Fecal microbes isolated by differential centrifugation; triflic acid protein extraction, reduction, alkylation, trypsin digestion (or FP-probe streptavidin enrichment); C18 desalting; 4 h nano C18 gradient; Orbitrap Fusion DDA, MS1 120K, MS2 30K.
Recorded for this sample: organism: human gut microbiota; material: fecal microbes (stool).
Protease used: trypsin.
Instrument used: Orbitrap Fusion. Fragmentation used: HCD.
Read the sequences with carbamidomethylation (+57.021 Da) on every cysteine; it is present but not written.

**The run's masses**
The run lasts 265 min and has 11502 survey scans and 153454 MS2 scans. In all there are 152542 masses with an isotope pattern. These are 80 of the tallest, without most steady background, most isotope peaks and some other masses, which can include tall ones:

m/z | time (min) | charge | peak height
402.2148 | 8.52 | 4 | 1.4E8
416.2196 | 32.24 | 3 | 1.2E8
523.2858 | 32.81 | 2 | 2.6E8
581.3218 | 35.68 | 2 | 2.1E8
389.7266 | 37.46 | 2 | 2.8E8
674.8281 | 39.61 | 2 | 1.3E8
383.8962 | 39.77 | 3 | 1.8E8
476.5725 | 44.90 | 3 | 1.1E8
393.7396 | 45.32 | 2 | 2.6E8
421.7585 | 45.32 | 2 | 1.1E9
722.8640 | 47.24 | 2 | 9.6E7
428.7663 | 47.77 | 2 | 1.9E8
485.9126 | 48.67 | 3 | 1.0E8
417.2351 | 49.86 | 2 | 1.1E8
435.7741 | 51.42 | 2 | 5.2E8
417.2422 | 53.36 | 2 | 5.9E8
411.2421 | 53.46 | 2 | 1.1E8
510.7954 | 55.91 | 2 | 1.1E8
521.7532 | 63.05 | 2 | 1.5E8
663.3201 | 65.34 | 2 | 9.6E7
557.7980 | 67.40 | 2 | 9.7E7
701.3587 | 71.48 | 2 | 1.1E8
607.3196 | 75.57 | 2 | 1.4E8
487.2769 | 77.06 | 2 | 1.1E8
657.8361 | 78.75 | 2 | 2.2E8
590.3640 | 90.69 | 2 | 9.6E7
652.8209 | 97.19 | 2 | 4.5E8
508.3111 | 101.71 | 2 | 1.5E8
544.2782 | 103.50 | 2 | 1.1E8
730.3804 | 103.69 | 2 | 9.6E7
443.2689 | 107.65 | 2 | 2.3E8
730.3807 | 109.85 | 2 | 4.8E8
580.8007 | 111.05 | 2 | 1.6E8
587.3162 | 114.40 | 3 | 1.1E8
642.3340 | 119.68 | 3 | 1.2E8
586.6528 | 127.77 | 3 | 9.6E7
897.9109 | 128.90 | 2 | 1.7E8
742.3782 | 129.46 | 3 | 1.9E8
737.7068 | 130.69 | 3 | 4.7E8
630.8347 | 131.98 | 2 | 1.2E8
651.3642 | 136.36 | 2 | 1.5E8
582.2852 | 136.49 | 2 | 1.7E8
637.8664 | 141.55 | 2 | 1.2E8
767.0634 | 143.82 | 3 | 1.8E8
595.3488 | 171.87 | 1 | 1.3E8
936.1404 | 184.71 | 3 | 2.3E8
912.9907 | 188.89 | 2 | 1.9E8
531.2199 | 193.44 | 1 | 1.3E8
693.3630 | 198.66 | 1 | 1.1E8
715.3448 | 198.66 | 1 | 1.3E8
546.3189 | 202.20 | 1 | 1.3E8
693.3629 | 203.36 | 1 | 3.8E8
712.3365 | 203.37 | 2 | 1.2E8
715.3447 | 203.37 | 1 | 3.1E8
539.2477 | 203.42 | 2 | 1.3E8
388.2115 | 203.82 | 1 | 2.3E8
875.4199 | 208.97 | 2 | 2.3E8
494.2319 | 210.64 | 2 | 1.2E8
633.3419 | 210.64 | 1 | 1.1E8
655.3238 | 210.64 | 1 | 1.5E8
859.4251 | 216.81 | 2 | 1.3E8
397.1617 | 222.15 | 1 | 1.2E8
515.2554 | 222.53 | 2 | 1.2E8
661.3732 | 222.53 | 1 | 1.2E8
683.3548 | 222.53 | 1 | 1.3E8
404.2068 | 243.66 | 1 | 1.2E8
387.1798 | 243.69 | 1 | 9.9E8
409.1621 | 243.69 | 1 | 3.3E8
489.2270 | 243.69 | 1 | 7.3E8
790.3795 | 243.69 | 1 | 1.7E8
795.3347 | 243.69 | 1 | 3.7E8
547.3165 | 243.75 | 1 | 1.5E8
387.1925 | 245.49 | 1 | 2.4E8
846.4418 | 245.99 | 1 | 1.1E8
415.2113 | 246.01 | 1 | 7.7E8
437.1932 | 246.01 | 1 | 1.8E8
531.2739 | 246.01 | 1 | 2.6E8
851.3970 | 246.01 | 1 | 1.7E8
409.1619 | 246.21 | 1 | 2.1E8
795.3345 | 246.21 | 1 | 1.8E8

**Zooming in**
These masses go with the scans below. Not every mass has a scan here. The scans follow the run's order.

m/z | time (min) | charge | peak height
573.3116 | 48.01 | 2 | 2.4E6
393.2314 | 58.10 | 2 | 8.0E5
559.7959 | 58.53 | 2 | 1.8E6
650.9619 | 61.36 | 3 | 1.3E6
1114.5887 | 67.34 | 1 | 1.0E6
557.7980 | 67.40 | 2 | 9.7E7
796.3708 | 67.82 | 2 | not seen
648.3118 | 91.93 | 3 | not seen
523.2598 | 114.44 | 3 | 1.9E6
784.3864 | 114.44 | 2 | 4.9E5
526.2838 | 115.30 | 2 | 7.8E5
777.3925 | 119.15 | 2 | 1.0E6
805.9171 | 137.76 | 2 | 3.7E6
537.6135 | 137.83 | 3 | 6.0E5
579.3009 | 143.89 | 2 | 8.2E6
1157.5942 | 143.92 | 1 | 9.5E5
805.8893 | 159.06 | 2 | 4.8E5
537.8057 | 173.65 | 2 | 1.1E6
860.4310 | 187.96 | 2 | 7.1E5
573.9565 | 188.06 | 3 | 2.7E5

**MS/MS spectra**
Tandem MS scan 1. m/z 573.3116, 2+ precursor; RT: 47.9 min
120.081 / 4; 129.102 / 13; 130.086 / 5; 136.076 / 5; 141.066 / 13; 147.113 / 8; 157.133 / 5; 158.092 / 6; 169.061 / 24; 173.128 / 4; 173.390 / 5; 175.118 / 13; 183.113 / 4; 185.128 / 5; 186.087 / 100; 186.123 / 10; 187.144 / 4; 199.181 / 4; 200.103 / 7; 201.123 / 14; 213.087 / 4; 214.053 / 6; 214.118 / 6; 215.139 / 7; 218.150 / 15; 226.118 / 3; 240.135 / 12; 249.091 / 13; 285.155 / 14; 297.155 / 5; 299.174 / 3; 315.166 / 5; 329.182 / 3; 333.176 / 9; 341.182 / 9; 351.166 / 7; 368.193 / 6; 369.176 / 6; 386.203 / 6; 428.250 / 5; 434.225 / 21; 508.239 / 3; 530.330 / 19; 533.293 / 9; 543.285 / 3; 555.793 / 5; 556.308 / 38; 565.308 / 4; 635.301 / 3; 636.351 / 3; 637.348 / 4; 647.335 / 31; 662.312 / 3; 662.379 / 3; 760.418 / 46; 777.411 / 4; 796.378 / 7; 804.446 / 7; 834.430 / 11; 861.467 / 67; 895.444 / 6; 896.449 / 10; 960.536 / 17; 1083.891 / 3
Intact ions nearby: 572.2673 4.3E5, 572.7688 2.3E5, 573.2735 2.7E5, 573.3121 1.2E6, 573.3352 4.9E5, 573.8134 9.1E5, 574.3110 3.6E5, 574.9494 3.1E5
Match: ANVTLNVTDAK
Confidence in the match: confident
What each peak is: 147.11 y1; 218.15 y2; 333.18 y3; 434.23 y4; 533.29 y5; 647.34 y6; 760.42 y7; 861.47 y8; 960.54 y9; 186.09 b2; 285.16 b3; 386.20 b4; 129.10 y1-H2O; 130.09 y1-NH3; 201.12 y2-NH3; 315.17 y3-H2O; 169.06 b2-NH3; 368.19 b4-H2O; 369.18 b4-NH3; 158.09 a2; 186.12 NV-CO internal; 187.14 TL-CO internal; 214.12 NV internal; 215.14 TL internal; 329.18 TLN internal; 428.25 NVTL internal

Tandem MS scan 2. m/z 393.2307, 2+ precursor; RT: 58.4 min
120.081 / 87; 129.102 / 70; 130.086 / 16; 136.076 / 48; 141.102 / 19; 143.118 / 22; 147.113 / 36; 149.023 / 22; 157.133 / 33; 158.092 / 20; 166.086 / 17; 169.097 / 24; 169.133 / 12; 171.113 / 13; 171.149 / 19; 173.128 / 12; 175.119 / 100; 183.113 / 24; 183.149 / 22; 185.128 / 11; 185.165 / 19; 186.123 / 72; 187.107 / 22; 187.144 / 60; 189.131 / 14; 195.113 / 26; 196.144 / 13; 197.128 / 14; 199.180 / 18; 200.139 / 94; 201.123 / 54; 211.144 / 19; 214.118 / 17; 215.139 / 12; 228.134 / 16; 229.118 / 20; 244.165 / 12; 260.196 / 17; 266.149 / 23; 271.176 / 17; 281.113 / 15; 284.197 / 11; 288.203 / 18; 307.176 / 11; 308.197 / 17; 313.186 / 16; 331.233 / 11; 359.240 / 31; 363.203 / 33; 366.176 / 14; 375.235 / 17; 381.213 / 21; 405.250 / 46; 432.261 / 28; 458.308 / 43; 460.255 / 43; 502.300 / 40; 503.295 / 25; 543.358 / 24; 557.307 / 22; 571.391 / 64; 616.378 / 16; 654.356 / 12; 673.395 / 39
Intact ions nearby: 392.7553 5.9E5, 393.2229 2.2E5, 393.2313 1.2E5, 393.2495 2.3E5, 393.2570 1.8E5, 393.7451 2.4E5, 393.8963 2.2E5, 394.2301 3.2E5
Match: IPPPPPAP
Confidence in the match: likely
What each peak is: 187.11 y2; 381.21 y4; 211.14 b2; 308.20 b3; 405.25 b4; 502.30 b5; 169.10 y2-H2O; 266.15 y3-H2O; 363.20 y4-H2O; 183.15 a2

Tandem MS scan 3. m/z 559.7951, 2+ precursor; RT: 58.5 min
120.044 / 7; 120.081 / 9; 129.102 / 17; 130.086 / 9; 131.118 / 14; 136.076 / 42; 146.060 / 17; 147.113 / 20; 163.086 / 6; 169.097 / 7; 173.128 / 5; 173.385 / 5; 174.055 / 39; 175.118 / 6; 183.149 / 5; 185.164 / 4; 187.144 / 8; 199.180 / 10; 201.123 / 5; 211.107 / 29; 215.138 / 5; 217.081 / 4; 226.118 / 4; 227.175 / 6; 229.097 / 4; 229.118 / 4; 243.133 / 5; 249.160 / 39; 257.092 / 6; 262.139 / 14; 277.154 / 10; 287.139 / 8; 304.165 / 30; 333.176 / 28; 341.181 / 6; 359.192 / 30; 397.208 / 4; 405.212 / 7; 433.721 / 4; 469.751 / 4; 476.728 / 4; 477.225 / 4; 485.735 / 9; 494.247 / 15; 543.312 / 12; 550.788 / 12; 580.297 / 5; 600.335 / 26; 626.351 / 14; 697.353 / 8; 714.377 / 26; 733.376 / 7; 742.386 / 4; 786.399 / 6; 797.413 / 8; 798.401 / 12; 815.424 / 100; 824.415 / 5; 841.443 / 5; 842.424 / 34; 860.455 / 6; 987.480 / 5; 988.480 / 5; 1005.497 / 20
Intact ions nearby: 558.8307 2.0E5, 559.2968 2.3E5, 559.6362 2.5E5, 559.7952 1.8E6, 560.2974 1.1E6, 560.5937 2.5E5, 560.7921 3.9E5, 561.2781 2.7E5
Match: LW[+3.9949]TNGPIADK
Confidence in the match: probable
What each peak is: 147.11 y1; 262.14 y2; 333.18 y3; 543.31 y5; 600.34 y6; 714.38 y7; 815.42 y8; 1005.50 y9; 304.17 b2; 405.21 b3; 129.10 y1-H2O; 130.09 y1-NH3; 697.35 y7-NH3; 797.41 y8-H2O; 798.40 y8-NH3; 987.48 y9-H2O; 988.48 y9-NH3; 494.25 y9-H2O²⁺; 550.79 parent-H2O²⁺; 397.21 PIAD internal

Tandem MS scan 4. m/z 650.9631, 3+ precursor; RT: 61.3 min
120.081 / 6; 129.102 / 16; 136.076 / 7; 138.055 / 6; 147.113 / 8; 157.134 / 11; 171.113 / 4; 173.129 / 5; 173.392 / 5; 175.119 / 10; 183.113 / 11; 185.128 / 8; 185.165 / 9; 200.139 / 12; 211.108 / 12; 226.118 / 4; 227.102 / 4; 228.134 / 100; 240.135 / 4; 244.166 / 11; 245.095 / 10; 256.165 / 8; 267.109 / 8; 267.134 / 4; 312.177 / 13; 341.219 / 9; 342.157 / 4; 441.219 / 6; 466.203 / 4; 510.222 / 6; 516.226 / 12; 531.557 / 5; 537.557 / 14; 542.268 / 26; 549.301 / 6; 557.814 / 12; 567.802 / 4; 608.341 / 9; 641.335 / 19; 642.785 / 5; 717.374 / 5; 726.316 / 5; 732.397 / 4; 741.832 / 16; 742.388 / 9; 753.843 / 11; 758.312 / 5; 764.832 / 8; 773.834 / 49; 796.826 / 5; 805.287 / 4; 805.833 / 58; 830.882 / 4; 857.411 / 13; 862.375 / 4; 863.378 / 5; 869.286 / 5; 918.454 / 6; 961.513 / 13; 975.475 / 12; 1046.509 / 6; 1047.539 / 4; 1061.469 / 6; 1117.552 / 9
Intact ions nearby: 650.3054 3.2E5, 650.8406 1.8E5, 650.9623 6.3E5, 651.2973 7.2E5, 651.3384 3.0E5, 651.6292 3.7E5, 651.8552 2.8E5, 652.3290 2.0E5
Match: LNIPMM[+31.9898]SAGM[+15.9949]DTVTEHR
Confidence in the match: possible
Other candidates: LNIPM[+31.9898]MSAGM[+15.9949]DTVTEHR, unlikely
What each peak is for the leading candidate: 175.12 y1; 312.18 y2; 441.22 y3; 542.27 y4; 641.34 y5; 742.39 y6; 857.41 y7; 1061.47 y9; 805.83 y14²⁺; 537.56 y14³⁺; 862.38 y15²⁺; 228.13 b2; 341.22 b3; 773.83 y14-CH4SO²⁺; 796.83 y14-H2O²⁺; 211.11 b2-NH3; 200.14 a2; 267.11 EH internal

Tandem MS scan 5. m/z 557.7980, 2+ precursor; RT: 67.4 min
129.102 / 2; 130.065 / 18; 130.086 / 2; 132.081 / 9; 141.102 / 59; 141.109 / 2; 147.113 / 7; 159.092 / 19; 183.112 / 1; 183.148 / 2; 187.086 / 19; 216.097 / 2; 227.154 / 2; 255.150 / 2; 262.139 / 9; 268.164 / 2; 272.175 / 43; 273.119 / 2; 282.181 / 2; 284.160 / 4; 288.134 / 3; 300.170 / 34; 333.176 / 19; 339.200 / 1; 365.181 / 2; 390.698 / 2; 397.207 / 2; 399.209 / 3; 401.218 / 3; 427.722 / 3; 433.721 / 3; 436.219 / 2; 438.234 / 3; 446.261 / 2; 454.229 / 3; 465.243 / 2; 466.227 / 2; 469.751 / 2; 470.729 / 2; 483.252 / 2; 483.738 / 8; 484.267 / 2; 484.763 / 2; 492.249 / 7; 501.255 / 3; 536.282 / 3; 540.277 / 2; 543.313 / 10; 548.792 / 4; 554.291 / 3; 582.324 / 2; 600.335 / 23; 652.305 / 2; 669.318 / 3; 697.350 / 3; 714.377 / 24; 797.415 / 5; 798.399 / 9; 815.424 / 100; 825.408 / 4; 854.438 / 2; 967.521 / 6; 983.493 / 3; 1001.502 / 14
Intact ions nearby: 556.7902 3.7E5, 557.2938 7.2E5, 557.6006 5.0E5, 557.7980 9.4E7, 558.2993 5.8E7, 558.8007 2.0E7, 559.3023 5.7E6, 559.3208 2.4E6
Relative to scan 3, this peptide measures about 3.99 Da lighter. The peaks in common include scan 3's y1, y2, y3, y5, y6, y7 and y8. Moved by the same mass: scan 3's b2 to 300.17, b3 to 401.22, y9 to 1001.50.
Match: LWTNGPIADK
Confidence in the match: confident
What each peak is: 147.11 y1; 262.14 y2; 333.18 y3; 446.26 y4; 543.31 y5; 600.34 y6; 714.38 y7; 815.42 y8; 1001.50 y9; 501.26 y9²⁺; 300.17 b2; 401.22 b3; 129.10 y1-H2O; 130.09 y1-NH3; 582.32 y6-H2O; 697.35 y7-NH3; 797.42 y8-H2O; 798.40 y8-NH3; 399.21 y8-H2O²⁺; 983.49 y9-H2O; 492.25 y9-H2O²⁺; 652.31 b6-NH3; 272.18 a2; 548.79 parent-H2O²⁺; 216.10 TN internal; 268.16 GPI internal; 273.12 TNG internal; 282.18 PIA internal; 288.13 WT internal; 339.20 GPIA internal; 397.21 PIAD internal; 159.09 immonium W

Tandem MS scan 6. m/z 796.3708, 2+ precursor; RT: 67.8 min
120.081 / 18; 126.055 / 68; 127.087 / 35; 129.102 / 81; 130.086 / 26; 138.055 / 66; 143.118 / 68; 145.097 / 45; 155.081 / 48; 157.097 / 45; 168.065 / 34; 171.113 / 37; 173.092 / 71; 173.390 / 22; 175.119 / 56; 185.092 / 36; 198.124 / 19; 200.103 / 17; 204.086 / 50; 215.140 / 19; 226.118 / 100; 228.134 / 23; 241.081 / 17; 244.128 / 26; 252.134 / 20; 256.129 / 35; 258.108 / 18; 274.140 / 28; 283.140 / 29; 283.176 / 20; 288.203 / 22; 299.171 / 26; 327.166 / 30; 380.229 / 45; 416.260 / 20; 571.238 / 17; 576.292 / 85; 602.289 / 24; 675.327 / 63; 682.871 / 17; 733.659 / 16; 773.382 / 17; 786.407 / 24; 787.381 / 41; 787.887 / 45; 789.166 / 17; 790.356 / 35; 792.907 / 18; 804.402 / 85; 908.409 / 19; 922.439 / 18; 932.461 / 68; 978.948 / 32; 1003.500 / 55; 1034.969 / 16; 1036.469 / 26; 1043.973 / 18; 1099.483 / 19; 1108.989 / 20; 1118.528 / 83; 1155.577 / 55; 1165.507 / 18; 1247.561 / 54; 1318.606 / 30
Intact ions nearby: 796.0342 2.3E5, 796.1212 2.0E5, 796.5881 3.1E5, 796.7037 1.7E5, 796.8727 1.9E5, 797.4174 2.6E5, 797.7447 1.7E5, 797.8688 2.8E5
Match: unidentified

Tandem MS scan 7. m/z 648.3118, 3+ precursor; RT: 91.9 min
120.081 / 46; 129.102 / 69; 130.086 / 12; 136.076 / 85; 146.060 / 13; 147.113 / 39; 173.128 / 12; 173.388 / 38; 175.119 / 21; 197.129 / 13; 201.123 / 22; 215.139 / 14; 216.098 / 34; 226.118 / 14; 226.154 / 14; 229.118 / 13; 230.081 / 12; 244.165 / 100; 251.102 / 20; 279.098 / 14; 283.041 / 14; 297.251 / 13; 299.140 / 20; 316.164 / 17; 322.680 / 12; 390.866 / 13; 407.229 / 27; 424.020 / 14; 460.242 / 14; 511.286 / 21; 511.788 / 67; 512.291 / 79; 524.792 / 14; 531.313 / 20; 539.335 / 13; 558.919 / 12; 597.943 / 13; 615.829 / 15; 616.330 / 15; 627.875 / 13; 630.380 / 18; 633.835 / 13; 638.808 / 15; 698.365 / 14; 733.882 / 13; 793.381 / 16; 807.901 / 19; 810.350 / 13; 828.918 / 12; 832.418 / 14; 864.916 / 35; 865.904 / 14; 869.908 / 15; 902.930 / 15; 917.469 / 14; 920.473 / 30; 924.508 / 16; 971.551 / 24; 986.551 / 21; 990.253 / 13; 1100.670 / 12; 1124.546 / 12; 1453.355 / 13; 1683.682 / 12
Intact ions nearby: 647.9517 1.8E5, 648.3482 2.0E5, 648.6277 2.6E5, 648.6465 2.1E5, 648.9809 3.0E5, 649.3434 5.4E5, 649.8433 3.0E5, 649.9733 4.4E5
Match: TNNM[+15.9949]AEAFKDADIVYPK
Confidence in the match: confident
What each peak is: 147.11 y1; 244.17 y2; 407.23 y3; 920.47 y8; 524.79 y9²⁺; 633.84 y11²⁺; 698.37 y12²⁺; 733.88 y13²⁺; 216.10 b2; 129.10 y1-H2O; 130.09 y1-NH3; 226.15 y2-H2O; 120.08 immonium F; 136.08 immonium Y

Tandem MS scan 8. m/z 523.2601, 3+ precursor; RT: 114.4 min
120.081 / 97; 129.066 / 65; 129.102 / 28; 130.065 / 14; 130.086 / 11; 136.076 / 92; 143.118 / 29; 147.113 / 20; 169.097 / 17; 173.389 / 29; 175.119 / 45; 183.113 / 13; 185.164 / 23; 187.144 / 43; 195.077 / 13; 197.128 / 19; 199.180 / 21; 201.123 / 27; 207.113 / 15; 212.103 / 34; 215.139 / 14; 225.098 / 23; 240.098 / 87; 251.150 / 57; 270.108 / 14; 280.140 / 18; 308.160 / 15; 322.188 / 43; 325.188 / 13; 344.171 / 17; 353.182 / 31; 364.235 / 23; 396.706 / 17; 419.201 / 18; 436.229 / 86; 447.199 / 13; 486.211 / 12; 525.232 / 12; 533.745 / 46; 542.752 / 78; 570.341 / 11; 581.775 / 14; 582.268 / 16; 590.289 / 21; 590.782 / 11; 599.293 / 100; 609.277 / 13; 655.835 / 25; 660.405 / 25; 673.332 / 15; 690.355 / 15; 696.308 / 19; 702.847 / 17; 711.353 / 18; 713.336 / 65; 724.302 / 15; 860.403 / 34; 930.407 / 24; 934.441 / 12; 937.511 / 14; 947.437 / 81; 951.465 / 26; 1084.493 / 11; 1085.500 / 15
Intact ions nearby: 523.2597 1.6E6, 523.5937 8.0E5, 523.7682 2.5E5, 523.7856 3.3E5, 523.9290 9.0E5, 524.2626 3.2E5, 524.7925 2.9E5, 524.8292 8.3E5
Match: EQLLHSFNYNFR
Confidence in the match: confident
What each peak is: 175.12 y1; 322.19 y2; 436.23 y3; 599.29 y4; 713.34 y5; 860.40 y6; 947.44 y7; 1084.49 y8; 542.75 y8²⁺; 655.84 y10²⁺; 419.20 y3-NH3; 582.27 y4-NH3; 696.31 y5-NH3; 930.41 y7-NH3; 533.75 y8-H2O²⁺; 590.29 y9-H2O²⁺; 590.78 y9-NH3²⁺; 711.35 y11-NH3²⁺; 240.10 b2-H2O; 353.18 b3-H2O; 690.36 b6-H2O; 951.47 b8-H2O; 225.10 HS internal; 251.15 LH internal; 364.24 LLH internal; 486.21 HSFN internal; 120.08 immonium F; 136.08 immonium Y; 1085.50 y8 13C

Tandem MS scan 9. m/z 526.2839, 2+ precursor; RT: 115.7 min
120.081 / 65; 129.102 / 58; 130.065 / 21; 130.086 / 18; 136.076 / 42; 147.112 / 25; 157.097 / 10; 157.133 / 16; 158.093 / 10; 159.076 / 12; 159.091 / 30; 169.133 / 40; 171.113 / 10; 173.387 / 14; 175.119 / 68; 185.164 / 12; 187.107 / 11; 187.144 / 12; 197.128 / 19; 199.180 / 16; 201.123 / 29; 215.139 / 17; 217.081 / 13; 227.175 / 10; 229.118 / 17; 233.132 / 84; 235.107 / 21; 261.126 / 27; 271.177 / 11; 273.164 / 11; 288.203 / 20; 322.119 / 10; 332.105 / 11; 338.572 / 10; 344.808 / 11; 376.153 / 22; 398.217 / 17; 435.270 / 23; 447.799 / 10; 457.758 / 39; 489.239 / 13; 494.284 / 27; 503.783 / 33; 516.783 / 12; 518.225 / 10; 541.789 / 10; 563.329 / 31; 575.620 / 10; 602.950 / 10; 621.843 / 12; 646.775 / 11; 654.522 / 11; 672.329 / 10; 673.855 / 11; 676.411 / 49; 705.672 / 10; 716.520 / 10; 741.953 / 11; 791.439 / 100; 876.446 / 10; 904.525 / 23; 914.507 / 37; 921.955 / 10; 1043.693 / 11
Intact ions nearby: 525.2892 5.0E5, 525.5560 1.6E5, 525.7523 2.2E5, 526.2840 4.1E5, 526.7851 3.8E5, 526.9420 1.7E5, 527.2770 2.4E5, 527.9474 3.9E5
Match: M[+15.9949]LDIQFIR
Confidence in the match: confident
What each peak is: 175.12 y1; 288.20 y2; 435.27 y3; 563.33 y4; 676.41 y5; 791.44 y6; 904.53 y7; 261.13 b2; 376.15 b3; 489.24 b4; 158.09 y1-NH3; 271.18 y2-NH3; 197.13 b2-CH4SO; 233.13 a2; 494.28 parent-CH4SO²⁺; 120.08 immonium F

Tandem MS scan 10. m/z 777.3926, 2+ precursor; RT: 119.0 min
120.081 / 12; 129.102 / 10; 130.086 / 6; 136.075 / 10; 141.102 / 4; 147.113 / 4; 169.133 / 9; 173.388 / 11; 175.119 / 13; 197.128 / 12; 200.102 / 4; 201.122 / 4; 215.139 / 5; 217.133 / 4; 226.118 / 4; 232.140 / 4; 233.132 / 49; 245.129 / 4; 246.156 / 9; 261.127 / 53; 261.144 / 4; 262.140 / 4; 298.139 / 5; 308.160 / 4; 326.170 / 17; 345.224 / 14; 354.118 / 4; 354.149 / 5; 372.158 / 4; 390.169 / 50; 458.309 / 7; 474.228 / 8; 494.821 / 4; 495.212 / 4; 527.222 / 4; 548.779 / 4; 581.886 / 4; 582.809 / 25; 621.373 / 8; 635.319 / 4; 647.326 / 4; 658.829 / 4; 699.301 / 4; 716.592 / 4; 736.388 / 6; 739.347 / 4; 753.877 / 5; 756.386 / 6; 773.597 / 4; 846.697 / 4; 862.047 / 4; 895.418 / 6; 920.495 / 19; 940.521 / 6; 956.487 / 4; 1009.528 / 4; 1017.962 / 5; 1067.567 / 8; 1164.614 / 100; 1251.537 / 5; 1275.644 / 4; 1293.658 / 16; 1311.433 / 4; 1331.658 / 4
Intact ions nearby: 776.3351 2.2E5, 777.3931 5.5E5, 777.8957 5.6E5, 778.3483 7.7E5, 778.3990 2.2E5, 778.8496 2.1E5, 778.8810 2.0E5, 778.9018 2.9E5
Match: M[+15.9949]IEPFGNQYIVAR
Confidence in the match: confident
What each peak is: 175.12 y1; 246.16 y2; 345.22 y3; 458.31 y4; 621.37 y5; 920.50 y8; 1067.57 y9; 1164.61 y10; 582.81 y10²⁺; 1293.66 y11; 647.33 y11²⁺; 261.13 b2; 390.17 b3; 1275.64 y11-H2O; 197.13 b2-CH4SO; 326.17 b3-CH4SO; 372.16 b3-H2O; 233.13 a2; 217.13 PF-CO internal; 245.13 PF internal; 120.08 immonium F; 136.08 immonium Y

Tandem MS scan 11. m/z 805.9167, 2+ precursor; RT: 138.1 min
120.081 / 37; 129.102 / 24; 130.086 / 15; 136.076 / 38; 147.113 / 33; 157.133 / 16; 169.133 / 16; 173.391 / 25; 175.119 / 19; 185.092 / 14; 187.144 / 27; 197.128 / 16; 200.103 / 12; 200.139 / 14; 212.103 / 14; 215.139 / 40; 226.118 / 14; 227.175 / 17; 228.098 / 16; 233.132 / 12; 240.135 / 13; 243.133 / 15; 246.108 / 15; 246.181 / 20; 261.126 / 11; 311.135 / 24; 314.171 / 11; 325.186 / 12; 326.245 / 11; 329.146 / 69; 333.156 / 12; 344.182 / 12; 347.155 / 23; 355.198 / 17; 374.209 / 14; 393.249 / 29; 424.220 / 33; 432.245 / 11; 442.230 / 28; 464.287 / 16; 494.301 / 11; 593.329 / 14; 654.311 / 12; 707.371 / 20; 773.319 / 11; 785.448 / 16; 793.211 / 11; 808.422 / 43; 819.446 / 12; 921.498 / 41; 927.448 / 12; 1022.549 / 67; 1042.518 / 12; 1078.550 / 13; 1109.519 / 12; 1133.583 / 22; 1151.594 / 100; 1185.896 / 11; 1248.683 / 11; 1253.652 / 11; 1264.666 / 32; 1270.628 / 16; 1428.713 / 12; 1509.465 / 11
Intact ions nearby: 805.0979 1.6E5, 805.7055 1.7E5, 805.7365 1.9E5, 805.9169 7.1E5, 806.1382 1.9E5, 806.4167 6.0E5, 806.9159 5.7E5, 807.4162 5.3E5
Match: SGTTLETLTNEAFVK
Confidence in the match: confident
What each peak is: 147.11 y1; 246.18 y2; 393.25 y3; 464.29 y4; 593.33 y5; 707.37 y6; 808.42 y7; 921.50 y8; 1022.55 y9; 1151.59 y10; 1264.67 y11; 246.11 b3; 347.16 b4; 129.10 y1-H2O; 130.09 y1-NH3; 1133.58 y10-H2O; 228.10 b3-H2O; 329.15 b4-H2O; 442.23 b5-H2O; 187.14 TL-CO internal; 197.13 TL-H2O internal; 215.14 TL internal; 243.13 LE internal; 344.18 TLE internal; 120.08 immonium F

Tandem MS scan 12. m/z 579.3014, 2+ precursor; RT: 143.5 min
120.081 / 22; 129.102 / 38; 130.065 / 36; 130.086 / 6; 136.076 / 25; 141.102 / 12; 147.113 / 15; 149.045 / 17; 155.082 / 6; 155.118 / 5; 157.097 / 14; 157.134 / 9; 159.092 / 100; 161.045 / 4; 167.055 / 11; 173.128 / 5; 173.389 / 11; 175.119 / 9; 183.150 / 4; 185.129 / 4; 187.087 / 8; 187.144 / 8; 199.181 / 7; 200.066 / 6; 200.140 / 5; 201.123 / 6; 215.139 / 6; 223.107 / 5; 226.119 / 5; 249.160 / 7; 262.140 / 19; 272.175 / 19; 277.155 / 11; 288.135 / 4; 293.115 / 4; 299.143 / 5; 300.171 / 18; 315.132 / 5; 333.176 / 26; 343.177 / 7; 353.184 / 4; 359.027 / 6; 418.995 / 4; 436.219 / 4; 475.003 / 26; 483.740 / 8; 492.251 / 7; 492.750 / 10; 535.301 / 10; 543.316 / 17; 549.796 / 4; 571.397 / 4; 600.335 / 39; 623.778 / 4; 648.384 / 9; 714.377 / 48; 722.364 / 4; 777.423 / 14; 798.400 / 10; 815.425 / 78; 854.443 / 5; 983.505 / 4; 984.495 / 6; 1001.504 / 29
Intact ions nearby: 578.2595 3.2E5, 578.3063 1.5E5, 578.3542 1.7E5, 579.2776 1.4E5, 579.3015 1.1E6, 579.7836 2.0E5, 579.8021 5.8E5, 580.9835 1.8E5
Against scan 5, the neutral mass is about 43.01 Da heavier. Recurring here: scan 5's y1, y2, y3, y5, y6, y7, y8 and y9. Moved by the same mass: that scan's b2 to 343.18.
Match: [+43.0058]-LWTNGPIADK
Confidence in the match: probable
What each peak is: 147.11 y1; 262.14 y2; 333.18 y3; 543.32 y5; 600.34 y6; 714.38 y7; 815.43 y8; 1001.50 y9; 157.10 b1; 343.18 b2; 130.09 y1-NH3; 798.40 y8-NH3; 492.25 y9-H2O²⁺; 129.10 a1; 155.08 GP internal; 157.13 IA-CO internal; 185.13 IA internal; 288.14 WT internal; 159.09 immonium W

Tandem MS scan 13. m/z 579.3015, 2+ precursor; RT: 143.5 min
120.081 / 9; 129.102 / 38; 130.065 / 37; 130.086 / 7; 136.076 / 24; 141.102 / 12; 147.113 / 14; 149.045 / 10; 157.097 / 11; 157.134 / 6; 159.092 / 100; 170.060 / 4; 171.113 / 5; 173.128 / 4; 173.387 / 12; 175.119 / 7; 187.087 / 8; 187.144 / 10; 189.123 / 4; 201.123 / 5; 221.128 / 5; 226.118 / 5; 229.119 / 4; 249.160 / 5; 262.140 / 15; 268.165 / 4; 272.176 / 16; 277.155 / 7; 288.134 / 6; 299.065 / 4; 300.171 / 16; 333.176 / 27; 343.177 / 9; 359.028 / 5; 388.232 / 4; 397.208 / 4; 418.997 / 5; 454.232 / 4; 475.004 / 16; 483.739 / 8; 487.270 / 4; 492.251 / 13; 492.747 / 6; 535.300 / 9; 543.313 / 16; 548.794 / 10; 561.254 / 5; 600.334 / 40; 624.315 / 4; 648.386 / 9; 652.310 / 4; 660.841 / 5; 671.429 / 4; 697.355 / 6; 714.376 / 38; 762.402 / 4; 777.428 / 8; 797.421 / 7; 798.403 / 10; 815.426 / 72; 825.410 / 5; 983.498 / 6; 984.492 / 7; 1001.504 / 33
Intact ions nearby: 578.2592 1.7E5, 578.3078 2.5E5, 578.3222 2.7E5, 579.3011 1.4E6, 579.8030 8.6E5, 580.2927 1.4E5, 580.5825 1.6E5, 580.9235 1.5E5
The same precursor as scan 12 and at about the same time. The peaks in common include that scan's y1, y2, y3, y5, y6, y7, y8 and y9.
Match: [+43.0058]-LWTNGPIADK
Confidence in the match: probable
What each peak is: 147.11 y1; 262.14 y2; 333.18 y3; 543.31 y5; 600.33 y6; 714.38 y7; 815.43 y8; 1001.50 y9; 157.10 b1; 343.18 b2; 130.09 y1-NH3; 697.36 y7-NH3; 797.42 y8-H2O; 798.40 y8-NH3; 983.50 y9-H2O; 492.25 y9-H2O²⁺; 492.75 y9-NH3²⁺; 129.10 a1; 268.17 GPI internal; 288.13 WT internal; 397.21 PIAD internal; 159.09 immonium W

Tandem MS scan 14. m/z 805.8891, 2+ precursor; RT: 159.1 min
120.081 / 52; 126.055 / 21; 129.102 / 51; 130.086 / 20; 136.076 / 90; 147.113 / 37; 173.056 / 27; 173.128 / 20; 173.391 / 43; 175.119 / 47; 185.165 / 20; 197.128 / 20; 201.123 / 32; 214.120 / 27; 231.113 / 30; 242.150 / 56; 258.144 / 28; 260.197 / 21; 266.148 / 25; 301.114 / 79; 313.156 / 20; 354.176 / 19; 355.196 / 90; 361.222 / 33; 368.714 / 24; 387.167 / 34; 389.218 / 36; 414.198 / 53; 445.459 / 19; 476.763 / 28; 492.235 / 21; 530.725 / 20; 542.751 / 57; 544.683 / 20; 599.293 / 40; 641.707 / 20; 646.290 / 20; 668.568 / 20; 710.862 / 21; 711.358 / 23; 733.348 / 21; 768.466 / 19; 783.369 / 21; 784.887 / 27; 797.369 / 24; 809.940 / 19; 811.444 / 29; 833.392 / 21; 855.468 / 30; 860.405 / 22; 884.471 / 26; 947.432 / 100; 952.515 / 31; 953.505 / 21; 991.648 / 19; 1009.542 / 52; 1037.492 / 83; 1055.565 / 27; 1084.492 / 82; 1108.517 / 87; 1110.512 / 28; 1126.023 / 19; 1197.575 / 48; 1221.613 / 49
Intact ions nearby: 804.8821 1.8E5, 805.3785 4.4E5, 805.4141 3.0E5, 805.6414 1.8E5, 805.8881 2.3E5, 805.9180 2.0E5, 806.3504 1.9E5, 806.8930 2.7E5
Relative to scan 8, this peptide measures about 43.01 Da heavier. The peaks in common include scan 8's y1, y4, y6, y7, y8 and y8²⁺.
Match: [+43.0058]-EQLLHSFNYNFR
Confidence in the match: probable
What each peak is: 175.12 y1; 599.29 y4; 860.41 y6; 947.43 y7; 1084.49 y8; 542.75 y8²⁺; 1197.58 y9; 173.06 b1; 301.11 b2; 414.20 b3; 710.86 y11-H2O²⁺; 711.36 y11-NH3²⁺; 797.37 parent-NH3²⁺; 120.08 immonium F; 136.08 immonium Y

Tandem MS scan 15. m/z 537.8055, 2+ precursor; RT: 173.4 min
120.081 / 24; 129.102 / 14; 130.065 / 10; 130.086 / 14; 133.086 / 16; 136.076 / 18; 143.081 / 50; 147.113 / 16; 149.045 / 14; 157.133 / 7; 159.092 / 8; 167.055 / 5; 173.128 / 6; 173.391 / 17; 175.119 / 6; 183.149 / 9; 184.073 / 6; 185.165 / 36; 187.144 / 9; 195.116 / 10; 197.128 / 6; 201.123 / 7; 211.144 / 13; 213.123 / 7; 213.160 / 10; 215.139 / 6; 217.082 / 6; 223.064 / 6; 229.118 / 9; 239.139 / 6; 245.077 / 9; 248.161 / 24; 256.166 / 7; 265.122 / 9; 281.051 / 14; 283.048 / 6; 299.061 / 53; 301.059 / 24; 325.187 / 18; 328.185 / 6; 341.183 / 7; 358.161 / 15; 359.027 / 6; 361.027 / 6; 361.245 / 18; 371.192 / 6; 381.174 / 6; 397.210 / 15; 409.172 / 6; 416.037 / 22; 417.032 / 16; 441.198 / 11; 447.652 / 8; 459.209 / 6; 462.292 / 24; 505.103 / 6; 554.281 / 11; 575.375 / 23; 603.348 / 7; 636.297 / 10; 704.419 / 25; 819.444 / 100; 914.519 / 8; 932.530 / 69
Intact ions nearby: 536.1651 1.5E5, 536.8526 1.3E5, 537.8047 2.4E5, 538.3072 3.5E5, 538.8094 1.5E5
Match: [+43.0058]-VLDELTLTK
Confidence in the match: probable
What each peak is: 147.11 y1; 248.16 y2; 361.25 y3; 462.29 y4; 575.38 y5; 704.42 y6; 819.44 y7; 932.53 y8; 143.08 b1; 256.17 b2; 371.19 b3; 129.10 y1-H2O; 130.09 y1-NH3; 914.52 y8-H2O; 358.16 LDE internal; 459.21 DELT internal

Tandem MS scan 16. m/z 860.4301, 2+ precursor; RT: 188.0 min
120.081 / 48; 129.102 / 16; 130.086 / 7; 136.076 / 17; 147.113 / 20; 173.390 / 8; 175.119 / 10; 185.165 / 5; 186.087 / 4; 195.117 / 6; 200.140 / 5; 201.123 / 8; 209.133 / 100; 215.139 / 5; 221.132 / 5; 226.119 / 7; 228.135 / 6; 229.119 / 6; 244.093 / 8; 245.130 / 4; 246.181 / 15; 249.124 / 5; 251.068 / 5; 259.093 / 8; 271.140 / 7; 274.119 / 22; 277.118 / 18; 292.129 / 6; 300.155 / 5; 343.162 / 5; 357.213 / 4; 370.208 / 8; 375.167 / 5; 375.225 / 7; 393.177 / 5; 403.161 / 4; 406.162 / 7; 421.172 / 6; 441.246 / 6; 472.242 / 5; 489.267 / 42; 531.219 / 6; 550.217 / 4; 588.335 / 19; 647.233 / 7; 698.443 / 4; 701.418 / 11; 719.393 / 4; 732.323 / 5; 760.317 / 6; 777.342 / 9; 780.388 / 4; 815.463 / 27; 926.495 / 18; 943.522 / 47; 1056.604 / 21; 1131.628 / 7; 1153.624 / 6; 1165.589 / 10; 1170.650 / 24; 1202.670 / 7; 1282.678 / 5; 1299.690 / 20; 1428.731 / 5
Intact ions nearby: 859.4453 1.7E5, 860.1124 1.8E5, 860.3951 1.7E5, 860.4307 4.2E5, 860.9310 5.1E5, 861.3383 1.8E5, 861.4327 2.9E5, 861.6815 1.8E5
Match: GSFEENIQNLVNEVK
Confidence in the match: confident
What each peak is: 147.11 y1; 246.18 y2; 375.23 y3; 489.27 y4; 588.34 y5; 701.42 y6; 815.46 y7; 943.52 y8; 1056.60 y9; 1170.65 y10; 1299.69 y11; 1428.73 y12; 292.13 b3; 421.17 b4; 550.22 b5; 777.34 b7; 129.10 y1-H2O; 130.09 y1-NH3; 357.21 y3-H2O; 472.24 y4-NH3; 926.50 y8-NH3; 1153.62 y10-NH3; 274.12 b3-H2O; 403.16 b4-H2O; 647.23 b6-NH3; 760.32 b7-NH3; 393.18 a4; 200.14 NI-CO internal; 201.12 EV-CO internal; 228.14 NI internal; 229.12 EV internal; 244.09 EN internal; 249.12 FE-CO internal; 259.09 EE internal; 277.12 FE internal; 343.16 VNE internal; 406.16 FEE internal; 441.25 NLVN internal; 120.08 immonium F

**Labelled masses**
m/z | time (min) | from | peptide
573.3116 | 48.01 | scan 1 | ANVTLNVTDAK
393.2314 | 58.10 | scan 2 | IPPPPPAP (uncertain)
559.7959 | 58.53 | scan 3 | LW[+3.9949]TNGPIADK
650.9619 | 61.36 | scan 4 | LNIPMM[+31.9898]SAGM[+15.9949]DTVTEHR (site uncertain)
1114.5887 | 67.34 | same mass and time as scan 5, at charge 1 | LWTNGPIADK
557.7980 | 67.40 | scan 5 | LWTNGPIADK
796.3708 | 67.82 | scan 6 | unassigned
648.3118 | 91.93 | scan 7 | TNNM[+15.9949]AEAFKDADIVYPK
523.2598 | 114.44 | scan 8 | EQLLHSFNYNFR
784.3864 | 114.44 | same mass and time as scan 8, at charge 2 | EQLLHSFNYNFR
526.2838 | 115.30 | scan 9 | M[+15.9949]LDIQFIR
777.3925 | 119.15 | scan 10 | M[+15.9949]IEPFGNQYIVAR
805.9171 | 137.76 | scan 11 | SGTTLETLTNEAFVK
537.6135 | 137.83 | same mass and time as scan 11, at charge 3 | SGTTLETLTNEAFVK
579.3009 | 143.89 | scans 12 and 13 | [+43.0058]-LWTNGPIADK
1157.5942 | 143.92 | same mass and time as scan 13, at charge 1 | [+43.0058]-LWTNGPIADK
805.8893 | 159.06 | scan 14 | [+43.0058]-EQLLHSFNYNFR
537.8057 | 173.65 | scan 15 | [+43.0058]-VLDELTLTK
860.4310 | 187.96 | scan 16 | GSFEENIQNLVNEVK
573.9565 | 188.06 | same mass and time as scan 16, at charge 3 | GSFEENIQNLVNEVK